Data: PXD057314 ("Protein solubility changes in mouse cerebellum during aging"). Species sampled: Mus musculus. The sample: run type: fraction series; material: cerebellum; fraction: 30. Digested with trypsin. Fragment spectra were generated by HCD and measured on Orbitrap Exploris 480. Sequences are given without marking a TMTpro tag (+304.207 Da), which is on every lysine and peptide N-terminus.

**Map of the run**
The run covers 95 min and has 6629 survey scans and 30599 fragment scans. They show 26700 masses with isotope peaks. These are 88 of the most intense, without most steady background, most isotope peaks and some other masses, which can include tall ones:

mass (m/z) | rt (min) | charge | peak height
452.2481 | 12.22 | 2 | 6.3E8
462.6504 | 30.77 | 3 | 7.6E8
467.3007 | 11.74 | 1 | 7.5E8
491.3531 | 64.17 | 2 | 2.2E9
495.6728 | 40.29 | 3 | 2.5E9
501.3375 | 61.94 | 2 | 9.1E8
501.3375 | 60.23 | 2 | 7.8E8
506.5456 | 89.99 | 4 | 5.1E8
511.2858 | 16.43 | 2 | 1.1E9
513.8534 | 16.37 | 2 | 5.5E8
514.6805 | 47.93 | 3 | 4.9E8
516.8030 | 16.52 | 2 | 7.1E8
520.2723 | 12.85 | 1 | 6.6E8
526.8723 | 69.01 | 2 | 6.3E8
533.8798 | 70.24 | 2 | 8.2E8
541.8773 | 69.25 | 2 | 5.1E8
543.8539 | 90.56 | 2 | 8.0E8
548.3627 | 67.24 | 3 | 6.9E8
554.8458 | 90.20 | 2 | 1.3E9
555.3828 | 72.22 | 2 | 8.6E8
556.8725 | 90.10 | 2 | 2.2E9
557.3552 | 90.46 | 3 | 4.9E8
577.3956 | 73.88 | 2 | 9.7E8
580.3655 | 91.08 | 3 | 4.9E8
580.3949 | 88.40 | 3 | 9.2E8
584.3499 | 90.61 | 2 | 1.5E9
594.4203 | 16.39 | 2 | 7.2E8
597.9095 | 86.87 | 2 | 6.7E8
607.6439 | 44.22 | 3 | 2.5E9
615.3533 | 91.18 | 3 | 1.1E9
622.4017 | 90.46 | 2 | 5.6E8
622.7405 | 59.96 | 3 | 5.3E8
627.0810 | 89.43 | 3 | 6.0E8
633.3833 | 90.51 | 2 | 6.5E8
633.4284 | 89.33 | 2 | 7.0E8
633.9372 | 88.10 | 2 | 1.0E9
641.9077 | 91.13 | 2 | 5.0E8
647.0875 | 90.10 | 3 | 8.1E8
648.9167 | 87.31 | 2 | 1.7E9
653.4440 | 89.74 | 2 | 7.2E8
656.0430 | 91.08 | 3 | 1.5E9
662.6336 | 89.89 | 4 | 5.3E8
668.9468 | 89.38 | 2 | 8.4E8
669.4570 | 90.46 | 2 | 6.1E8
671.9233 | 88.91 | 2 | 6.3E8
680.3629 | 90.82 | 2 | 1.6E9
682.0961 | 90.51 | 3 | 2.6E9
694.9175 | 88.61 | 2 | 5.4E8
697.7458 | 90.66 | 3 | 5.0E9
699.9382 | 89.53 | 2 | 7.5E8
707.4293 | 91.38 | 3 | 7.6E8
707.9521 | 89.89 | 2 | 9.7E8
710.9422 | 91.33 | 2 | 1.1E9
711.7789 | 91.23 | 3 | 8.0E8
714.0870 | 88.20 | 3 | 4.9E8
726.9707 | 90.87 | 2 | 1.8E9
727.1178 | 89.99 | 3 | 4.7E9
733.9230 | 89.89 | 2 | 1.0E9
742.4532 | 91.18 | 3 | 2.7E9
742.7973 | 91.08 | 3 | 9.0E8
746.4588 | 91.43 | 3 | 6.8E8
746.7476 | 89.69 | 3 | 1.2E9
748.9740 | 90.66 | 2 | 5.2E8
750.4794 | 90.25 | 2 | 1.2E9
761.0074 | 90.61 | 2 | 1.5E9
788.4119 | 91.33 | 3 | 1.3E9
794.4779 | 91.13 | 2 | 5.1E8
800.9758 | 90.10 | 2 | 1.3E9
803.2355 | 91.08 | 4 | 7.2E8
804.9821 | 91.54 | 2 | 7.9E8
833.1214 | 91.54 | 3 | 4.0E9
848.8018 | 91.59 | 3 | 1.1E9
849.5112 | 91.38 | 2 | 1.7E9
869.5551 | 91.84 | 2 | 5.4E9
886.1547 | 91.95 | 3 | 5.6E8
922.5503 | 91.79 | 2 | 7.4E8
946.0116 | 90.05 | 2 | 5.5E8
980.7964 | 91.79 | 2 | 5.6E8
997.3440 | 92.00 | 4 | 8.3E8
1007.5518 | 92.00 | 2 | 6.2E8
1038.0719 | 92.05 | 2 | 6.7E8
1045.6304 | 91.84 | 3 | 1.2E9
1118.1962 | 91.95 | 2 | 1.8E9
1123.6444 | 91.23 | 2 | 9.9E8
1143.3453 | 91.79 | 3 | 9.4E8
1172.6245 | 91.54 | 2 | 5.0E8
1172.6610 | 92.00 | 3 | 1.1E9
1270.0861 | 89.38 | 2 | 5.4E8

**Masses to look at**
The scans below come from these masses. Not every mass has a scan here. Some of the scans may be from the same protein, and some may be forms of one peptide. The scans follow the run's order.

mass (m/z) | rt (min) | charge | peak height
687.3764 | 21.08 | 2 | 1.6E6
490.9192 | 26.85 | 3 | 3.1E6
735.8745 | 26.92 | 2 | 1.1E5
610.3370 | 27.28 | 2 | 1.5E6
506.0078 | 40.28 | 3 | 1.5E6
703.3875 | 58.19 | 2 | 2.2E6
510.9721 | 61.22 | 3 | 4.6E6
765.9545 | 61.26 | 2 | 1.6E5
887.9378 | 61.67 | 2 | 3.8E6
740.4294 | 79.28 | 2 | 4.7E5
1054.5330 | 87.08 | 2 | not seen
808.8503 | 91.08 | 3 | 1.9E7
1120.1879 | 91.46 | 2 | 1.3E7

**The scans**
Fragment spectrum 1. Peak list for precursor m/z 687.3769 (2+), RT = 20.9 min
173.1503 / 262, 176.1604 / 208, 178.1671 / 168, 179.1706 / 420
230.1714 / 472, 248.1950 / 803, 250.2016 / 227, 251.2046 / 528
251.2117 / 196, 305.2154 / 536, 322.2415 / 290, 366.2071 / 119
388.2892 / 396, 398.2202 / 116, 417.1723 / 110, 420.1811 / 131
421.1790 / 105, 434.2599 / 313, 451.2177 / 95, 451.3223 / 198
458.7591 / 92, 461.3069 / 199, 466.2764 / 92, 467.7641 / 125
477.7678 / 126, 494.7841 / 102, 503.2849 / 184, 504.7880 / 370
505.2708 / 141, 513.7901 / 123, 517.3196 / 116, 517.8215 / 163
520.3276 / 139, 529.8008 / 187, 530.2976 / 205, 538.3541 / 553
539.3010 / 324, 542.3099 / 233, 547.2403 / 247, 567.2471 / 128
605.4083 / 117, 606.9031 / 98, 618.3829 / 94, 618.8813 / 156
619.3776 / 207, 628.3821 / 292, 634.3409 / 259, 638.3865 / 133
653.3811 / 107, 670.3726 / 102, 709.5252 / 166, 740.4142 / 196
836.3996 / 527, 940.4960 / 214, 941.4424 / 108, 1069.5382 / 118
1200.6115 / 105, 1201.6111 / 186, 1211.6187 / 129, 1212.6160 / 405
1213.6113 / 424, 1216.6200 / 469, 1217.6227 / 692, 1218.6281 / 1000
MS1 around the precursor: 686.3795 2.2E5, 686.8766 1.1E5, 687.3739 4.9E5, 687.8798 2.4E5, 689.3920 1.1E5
Fragment ions: {"305.2154": "cleaved tag", "434.2599": "b1", "451.3223": "y1", "538.3541": "y2", "634.3409": "b3", "653.3811": "y3", "740.4142": "y4", "836.3996": "b5", "940.4960": "y6"}
Best match: EAESDSK - 0.90
From: MICAL-like protein 1 (Micall1, Q8BGT6)

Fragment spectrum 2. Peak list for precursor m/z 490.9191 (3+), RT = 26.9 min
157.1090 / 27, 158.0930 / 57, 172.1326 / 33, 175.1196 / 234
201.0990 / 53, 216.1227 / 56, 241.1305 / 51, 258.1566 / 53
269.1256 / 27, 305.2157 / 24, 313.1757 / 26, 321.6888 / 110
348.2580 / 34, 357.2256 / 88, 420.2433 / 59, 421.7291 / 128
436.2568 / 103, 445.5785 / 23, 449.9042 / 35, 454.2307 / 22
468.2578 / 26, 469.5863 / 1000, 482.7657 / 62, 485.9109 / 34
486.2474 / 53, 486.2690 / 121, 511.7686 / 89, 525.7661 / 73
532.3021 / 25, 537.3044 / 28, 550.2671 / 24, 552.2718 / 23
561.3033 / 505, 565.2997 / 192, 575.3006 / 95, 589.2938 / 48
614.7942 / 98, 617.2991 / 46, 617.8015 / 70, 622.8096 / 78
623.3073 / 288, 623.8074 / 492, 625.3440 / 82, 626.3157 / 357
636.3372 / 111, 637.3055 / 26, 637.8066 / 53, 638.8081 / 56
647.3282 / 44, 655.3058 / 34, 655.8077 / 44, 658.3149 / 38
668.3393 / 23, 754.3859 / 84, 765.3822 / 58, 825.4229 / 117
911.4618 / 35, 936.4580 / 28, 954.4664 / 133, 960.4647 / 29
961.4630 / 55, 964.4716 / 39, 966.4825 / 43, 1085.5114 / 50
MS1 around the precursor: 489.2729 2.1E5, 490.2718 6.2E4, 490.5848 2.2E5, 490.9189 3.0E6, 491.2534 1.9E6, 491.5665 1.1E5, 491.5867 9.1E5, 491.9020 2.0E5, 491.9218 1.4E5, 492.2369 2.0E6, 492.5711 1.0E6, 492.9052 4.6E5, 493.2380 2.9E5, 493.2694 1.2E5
Fragment ions: {"157.1090": "y1-H2O", "158.0930": "y1-NH3", "175.1196": "y1", "258.1566": "y2-CH4SO", "305.2157": "cleaved tag", "357.2256": "y3-CH4SO", "436.2568": "b1", "469.5863": "precursor-CH4SO+++", "486.2690": "y4-CH4SO", "525.7661": "b6++", "537.3044": "a2", "550.2671": "y4", "565.2997": "b2", "575.3006": "b7++", "636.3372": "b3", "765.3822": "b4"}
Best match: MEAEREVM(ox)R - 0.99
From: Complexin-1 (Cplx1, P63040)

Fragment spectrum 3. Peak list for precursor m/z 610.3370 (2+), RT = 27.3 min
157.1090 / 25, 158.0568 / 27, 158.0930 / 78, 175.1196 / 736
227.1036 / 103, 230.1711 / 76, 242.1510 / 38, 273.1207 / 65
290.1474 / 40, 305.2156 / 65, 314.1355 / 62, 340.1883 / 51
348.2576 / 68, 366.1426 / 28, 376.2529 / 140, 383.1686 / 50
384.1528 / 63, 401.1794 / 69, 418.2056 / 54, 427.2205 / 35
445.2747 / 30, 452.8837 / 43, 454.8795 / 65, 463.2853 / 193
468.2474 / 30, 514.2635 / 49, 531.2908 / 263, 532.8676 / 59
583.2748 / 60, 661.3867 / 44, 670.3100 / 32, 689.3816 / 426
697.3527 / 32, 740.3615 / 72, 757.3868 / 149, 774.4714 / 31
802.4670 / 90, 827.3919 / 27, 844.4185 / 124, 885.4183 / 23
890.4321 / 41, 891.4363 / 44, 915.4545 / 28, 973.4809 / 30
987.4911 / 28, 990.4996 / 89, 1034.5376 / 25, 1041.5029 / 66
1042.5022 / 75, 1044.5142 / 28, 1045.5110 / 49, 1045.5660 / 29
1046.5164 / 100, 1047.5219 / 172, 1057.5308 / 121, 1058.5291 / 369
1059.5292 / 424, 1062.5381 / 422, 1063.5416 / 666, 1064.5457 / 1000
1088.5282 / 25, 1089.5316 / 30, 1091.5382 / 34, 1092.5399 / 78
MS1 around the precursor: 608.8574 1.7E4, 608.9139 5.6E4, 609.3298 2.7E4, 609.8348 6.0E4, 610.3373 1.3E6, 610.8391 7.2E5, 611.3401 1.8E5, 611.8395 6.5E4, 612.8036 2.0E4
Fragment ions: {"157.1090": "y1-H2O", "158.0930": "y1-NH3", "175.1196": "y1", "273.1207": "y2-NH3", "290.1474": "y2", "305.2156": "cleaved tag", "314.1355": "SPE internal", "340.1883": "PEI internal", "348.2576": "a1", "376.2529": "b1", "401.1794": "y3-NH3", "418.2056": "y3", "427.2205": "SPEI internal", "445.2747": "b2-H2O", "463.2853": "b2", "468.2474": "PEIQ internal", "514.2635": "y4-NH3", "531.2908": "y4", "583.2748": "PEIQD internal", "661.3867": "a4", "689.3816": "b4", "740.3615": "y6-NH3", "757.3868": "y6", "774.4714": "a5", "802.4670": "b5", "827.3919": "y7-NH3", "844.4185": "y7"}
Best match: ASPEIQDR - 0.99
From: Voltage-dependent T-type calcium channel subunit alpha (Cacna1g, Q5SUF7)

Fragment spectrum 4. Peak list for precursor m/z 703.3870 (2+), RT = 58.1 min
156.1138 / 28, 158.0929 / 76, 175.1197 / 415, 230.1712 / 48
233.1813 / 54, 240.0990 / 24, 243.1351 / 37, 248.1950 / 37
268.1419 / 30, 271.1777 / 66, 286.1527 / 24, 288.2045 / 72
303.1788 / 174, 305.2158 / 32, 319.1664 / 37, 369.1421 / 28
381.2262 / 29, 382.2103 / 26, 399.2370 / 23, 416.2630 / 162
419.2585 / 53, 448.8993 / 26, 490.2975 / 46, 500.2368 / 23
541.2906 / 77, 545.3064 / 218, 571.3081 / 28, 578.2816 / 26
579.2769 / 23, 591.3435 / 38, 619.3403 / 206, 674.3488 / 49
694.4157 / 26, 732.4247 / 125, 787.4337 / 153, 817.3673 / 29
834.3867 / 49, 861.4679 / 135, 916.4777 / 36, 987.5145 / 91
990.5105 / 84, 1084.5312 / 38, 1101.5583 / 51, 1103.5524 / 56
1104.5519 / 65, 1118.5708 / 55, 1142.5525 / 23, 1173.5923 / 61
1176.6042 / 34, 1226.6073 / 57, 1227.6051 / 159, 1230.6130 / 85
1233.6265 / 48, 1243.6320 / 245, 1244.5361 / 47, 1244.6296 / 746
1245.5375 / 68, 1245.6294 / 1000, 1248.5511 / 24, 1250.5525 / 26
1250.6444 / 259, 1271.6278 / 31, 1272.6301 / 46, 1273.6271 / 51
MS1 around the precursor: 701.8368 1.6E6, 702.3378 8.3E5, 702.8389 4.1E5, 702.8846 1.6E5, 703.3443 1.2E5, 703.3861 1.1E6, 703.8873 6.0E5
Fragment ions: {"158.0929": "y1-NH3", "175.1197": "y1", "271.1777": "y2-NH3", "288.2045": "y2", "305.2158": "cleaved tag", "399.2370": "y3-NH3", "416.2630": "y3", "490.2975": "b2", "500.2368": "EEQL internal", "545.3064": "y4", "674.3488": "y5", "732.4247": "b4", "861.4679": "b5", "916.4777": "y7", "990.5105": "b6", "1118.5708": "b7"}
Best match: QGLEEEQLR - 0.50; else QGELEEQLR - 0.45
From: Trichohyalin (Tchh, A0A0B4J1F9), if the peptide is right

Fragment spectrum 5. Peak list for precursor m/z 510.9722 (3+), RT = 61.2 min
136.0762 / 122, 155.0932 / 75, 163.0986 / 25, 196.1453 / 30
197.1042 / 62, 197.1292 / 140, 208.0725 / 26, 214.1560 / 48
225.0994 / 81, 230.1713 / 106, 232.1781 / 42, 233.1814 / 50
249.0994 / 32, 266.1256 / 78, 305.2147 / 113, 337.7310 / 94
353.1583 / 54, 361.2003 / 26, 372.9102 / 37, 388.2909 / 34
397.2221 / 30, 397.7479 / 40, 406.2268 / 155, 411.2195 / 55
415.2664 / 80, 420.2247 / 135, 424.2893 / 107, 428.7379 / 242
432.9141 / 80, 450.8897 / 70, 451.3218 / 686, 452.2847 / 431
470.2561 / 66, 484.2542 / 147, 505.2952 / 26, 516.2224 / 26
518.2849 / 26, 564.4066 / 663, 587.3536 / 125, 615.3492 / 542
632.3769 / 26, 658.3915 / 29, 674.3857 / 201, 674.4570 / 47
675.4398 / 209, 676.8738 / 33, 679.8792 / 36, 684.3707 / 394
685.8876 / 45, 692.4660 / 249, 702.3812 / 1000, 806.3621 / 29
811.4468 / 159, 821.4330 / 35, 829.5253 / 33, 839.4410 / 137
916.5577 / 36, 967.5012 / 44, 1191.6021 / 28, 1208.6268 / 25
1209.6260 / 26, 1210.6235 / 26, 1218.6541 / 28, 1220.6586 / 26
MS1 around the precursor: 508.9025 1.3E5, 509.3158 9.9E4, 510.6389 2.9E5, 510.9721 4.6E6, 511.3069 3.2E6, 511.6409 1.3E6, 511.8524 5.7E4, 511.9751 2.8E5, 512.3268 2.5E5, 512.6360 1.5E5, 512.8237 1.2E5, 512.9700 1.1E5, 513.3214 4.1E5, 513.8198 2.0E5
Fragment ions: {"136.0762": "imm(Y)", "197.1042": "SH-CO internal", "225.0994": "SH internal", "266.1256": "HQ internal", "305.2147": "cleaved tag", "353.1583": "SHQ internal", "411.2195": "b4-H2O++", "415.2664": "y4++", "420.2247": "b4++", "424.2893": "a1", "451.3218": "y1", "452.2847": "b1", "484.2542": "b5++", "505.2952": "precursor-NH3+++", "516.2224": "YSHQ internal", "564.4066": "y2", "587.3536": "a2", "615.3492": "b2", "674.3857": "a3", "674.4570": "y3-H2O", "675.4398": "y3-NH3", "684.3707": "b3-H2O", "692.4660": "y3", "702.3812": "b3", "811.4468": "a4", "821.4330": "b4-H2O", "829.5253": "y4", "839.4410": "b4", "916.5577": "y5", "967.5012": "b5"}
Best match: FYSHQLK - 0.99
From: Catenin alpha-3 (Ctnna3, Q65CL1)

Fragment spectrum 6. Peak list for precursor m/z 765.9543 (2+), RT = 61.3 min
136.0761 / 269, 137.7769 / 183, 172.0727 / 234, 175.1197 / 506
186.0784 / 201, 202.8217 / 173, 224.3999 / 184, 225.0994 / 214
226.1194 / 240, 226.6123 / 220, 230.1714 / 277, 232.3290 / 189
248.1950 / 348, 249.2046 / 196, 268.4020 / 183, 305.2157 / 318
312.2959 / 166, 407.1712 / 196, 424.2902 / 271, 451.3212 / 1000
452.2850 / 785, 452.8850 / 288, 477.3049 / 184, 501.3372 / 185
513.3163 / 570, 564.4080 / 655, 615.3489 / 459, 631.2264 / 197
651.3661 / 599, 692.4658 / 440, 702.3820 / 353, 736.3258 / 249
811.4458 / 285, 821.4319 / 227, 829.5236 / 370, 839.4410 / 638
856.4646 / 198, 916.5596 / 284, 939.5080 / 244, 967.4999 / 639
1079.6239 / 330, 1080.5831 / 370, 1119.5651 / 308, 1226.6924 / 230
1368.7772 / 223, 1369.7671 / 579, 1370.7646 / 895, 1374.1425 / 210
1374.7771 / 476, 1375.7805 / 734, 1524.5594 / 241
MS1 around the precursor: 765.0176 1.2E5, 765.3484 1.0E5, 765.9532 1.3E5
The same neutral mass as scan 5, in a different charge state and at about the same time. The peaks in common include that scan's b3, b4, b5, y1, y2, y3, y4 and y5.
Fragment ions: {"136.0761": "imm(Y)", "305.2157": "cleaved tag", "424.2902": "a1", "451.3212": "y1", "452.2850": "b1", "564.4080": "y2", "615.3489": "b2", "692.4658": "y3", "702.3820": "b3", "811.4458": "a4", "821.4319": "b4-H2O", "829.5236": "y4", "839.4410": "b4", "916.5596": "y5", "939.5080": "a5", "967.4999": "b5", "1079.6239": "y6", "1080.5831": "b6"}
Best match: FYSHQLK - 0.99
From: Catenin alpha-3 (Ctnna3, Q65CL1)

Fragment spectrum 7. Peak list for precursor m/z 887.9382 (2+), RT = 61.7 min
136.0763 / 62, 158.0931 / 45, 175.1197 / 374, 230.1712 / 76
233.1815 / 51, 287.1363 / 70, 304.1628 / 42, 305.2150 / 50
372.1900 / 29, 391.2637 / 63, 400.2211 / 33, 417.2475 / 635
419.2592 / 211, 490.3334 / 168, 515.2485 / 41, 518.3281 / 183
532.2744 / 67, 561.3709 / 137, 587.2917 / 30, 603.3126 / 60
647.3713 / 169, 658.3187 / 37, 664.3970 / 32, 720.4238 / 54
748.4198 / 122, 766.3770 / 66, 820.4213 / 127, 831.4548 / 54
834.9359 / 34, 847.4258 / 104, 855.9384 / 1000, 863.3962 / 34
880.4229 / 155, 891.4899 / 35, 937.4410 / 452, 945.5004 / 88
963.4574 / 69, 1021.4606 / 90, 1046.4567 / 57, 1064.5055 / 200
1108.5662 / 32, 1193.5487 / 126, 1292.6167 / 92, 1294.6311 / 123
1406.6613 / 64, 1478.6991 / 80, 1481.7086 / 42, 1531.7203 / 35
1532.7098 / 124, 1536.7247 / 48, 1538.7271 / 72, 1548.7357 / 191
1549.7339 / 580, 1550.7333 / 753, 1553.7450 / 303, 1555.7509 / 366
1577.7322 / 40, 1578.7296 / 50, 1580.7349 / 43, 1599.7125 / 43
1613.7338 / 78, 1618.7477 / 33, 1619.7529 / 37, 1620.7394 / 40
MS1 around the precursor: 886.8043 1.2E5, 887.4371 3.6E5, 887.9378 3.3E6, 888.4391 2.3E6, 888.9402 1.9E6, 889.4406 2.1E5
Fragment ions: {"136.0763": "imm(Y)", "158.0931": "y1-NH3", "175.1197": "y1", "287.1363": "y2-NH3", "304.1628": "y2", "305.2150": "cleaved tag", "391.2637": "a1", "400.2211": "y3-NH3", "417.2475": "y3", "419.2592": "b1", "490.3334": "a2", "515.2485": "y4-NH3", "518.3281": "b2", "532.2744": "y4", "603.3126": "y5", "647.3713": "b3", "720.4238": "a4", "748.4198": "b4", "766.3770": "y6", "831.4548": "b5-CH4SO", "855.9384": "precursor-CH4SO++", "863.3962": "y7-NH3", "880.4229": "y7", "945.5004": "b6-CH4SO", "963.4574": "y8-CH4SO", "1064.5055": "y9-CH4SO", "1108.5662": "b7-CH4SO", "1193.5487": "y10-CH4SO", "1292.6167": "y11-CH4SO", "1294.6311": "b9-CH4SO"}
Best match: NVETM(ox)NYADIER - 0.99
From: Dihydrolipoyllysine-residue succinyltransferase component of 2-oxoglutarate dehydrogenase complex, mitochondrial (Dlst, Q9D2G2)

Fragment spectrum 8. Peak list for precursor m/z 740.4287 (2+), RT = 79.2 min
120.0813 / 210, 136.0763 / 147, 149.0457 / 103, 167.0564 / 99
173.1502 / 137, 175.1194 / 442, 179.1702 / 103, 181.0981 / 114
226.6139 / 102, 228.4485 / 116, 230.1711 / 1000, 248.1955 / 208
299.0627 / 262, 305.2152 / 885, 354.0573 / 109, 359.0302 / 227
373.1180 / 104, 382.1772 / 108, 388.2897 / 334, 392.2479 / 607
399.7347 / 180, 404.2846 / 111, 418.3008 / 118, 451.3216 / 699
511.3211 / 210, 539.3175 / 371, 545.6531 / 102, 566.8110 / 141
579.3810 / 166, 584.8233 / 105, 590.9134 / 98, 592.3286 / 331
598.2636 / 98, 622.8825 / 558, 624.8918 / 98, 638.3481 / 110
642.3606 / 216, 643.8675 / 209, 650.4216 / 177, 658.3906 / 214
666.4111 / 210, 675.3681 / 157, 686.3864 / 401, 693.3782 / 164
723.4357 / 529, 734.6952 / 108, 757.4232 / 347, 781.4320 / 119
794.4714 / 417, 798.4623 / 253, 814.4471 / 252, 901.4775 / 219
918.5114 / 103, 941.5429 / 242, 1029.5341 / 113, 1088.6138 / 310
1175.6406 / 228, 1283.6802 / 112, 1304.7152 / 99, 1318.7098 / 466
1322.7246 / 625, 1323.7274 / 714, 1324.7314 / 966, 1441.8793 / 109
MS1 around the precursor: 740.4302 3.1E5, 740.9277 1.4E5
Fragment ions: {"120.0813": "imm(F)", "305.2152": "cleaved tag", "392.2479": "b1", "451.3216": "y1", "511.3211": "a2", "539.3175": "b2", "579.3810": "y2", "658.3906": "a3", "666.4111": "y3", "686.3864": "b3", "723.4357": "y4", "757.4232": "b4", "794.4714": "y5", "814.4471": "b5", "901.4775": "b6", "941.5429": "y6", "1029.5341": "b7", "1088.6138": "y7"}
Best match: SFFAGSQK - 0.99
From: Neutral alpha-glucosidase C (Ganc, Q8BVW0)

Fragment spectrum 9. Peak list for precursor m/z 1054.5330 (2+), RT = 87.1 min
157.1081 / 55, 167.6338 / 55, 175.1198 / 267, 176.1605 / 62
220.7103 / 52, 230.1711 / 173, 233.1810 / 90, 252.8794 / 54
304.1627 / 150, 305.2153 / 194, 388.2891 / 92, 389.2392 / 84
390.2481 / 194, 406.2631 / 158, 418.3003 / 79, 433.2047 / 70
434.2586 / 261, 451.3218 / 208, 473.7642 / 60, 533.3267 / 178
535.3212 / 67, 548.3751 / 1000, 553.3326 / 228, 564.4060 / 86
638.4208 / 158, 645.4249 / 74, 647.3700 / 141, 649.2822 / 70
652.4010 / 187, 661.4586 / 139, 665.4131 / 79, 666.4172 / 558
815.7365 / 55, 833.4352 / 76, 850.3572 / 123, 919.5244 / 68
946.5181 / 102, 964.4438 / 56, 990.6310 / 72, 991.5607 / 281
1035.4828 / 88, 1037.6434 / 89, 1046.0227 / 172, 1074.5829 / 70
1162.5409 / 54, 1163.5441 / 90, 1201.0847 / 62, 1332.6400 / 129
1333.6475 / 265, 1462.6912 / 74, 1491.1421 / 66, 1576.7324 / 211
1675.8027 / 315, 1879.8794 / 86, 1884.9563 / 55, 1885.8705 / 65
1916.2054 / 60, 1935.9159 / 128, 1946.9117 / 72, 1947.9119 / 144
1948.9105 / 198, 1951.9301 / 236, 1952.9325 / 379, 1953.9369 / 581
Fragment ions: {"157.1081": "y1-H2O", "175.1198": "y1", "304.1627": "y2", "305.2153": "cleaved tag", "406.2631": "a1", "433.2047": "y3", "434.2586": "b1", "533.3267": "b2", "647.3700": "b3", "649.2822": "y5", "833.4352": "b5", "850.3572": "y7", "946.5181": "b6", "1046.0227": "precursor-NH3++", "1074.5829": "b7", "1162.5409": "y10", "1332.6400": "y12"}
Best match: EVNEGIQALSNSEEER - 0.99
From: Formin-binding protein 4 (Fnbp4, Q6ZQ03)

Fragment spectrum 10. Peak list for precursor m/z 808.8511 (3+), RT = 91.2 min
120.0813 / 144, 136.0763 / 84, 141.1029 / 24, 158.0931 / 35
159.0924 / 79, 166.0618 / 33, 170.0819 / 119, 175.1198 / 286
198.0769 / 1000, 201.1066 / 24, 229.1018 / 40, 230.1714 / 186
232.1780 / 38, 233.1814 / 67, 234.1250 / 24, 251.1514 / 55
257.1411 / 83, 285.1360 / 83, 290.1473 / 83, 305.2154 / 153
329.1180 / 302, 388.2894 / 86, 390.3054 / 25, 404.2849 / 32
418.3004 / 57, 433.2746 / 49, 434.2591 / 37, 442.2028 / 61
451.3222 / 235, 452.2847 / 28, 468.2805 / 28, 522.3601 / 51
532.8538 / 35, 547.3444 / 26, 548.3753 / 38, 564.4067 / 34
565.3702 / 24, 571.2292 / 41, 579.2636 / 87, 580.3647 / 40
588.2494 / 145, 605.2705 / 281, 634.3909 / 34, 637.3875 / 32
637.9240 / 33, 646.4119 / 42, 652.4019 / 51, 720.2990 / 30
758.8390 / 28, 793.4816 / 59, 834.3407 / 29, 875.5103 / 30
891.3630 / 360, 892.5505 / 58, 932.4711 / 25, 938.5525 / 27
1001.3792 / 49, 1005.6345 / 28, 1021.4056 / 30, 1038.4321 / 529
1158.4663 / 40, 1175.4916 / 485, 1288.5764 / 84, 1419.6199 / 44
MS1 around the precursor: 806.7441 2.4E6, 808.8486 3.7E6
Fragment ions: {"305.2154": "cleaved tag", "434.2591": "b1", "451.3222": "y1", "532.8538": "b4++", "580.3647": "y2", "637.3875": "y3", "637.9240": "b6++", "938.5525": "y6"}
Best match: EVVKPLLVSTLGEK - 0.90
From: Methyl-CpG-binding protein 2 (Mecp2, Q9Z2D6)

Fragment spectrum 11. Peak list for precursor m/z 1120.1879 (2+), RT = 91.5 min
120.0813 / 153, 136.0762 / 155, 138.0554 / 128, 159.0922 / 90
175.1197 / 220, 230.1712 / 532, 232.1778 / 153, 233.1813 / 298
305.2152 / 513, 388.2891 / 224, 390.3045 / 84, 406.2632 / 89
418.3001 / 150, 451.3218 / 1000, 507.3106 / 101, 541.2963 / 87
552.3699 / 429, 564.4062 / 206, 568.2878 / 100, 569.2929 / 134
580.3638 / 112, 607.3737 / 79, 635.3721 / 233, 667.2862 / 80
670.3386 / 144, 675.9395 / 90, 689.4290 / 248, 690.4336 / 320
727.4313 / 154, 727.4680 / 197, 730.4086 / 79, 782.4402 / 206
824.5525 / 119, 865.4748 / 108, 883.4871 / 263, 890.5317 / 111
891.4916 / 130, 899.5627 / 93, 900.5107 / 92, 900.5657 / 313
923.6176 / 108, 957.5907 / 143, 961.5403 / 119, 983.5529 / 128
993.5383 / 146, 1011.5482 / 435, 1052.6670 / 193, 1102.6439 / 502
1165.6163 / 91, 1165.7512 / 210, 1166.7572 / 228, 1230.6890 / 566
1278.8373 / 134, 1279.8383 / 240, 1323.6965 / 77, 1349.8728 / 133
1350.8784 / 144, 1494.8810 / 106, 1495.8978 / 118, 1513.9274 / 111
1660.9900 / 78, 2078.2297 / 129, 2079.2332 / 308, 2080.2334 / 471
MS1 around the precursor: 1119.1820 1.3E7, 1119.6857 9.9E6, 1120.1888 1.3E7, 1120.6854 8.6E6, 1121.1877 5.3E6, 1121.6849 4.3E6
Fragment ions: {"120.0813": "imm(F)", "136.0762": "imm(Y)", "305.2152": "cleaved tag", "451.3218": "y1", "580.3638": "y2", "727.4313": "y3", "824.5525": "b2", "923.6176": "b3", "961.5403": "y5", "1052.6670": "b4", "1165.7512": "b5", "1166.7572": "b5 13C", "1278.8373": "b6", "1349.8728": "b7", "1350.8784": "b7 13C", "1495.8978": "b8-NH3"}
Best match: SKVELIAYFEK - 0.99
From: Methyl-CpG-binding protein 2 (Mecp2, Q9Z2D6)

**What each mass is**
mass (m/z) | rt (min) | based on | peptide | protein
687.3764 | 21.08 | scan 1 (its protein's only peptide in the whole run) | EAESDSK | Micall1 (rests on one peptide)
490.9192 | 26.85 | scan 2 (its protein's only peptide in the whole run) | MEAEREVM(ox)R | Cplx1 (rests on one peptide)
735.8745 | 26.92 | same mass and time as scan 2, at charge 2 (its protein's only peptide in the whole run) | MEAEREVM(ox)R | Cplx1 (rests on one peptide)
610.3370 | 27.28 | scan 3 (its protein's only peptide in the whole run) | ASPEIQDR | Cacna1g (rests on one peptide)
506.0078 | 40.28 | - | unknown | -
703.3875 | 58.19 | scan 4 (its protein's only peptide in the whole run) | QGLEEEQLR (uncertain) | Tchh, if the peptide is right (rests on one peptide)
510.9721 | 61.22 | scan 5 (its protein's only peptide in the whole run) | FYSHQLK | Ctnna3 (rests on one peptide)
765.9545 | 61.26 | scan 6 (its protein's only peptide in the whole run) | FYSHQLK | Ctnna3 (rests on one peptide)
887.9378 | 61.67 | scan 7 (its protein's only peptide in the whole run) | NVETM(ox)NYADIER | Dlst (rests on one peptide)
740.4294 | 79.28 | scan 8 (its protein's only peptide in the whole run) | SFFAGSQK | Ganc (rests on one peptide)
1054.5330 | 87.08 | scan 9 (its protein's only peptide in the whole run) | EVNEGIQALSNSEEER | Fnbp4 (rests on one peptide)
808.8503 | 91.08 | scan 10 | EVVKPLLVSTLGEK | Mecp2
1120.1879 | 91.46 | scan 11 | SKVELIAYFEK | Mecp2

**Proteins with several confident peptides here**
- Scans 10 and 11: 2 peptides of Methyl-CpG-binding protein 2 (Mecp2, Q9Z2D6). These scans cover residues 134-144 and 318-331 of its 484 residues.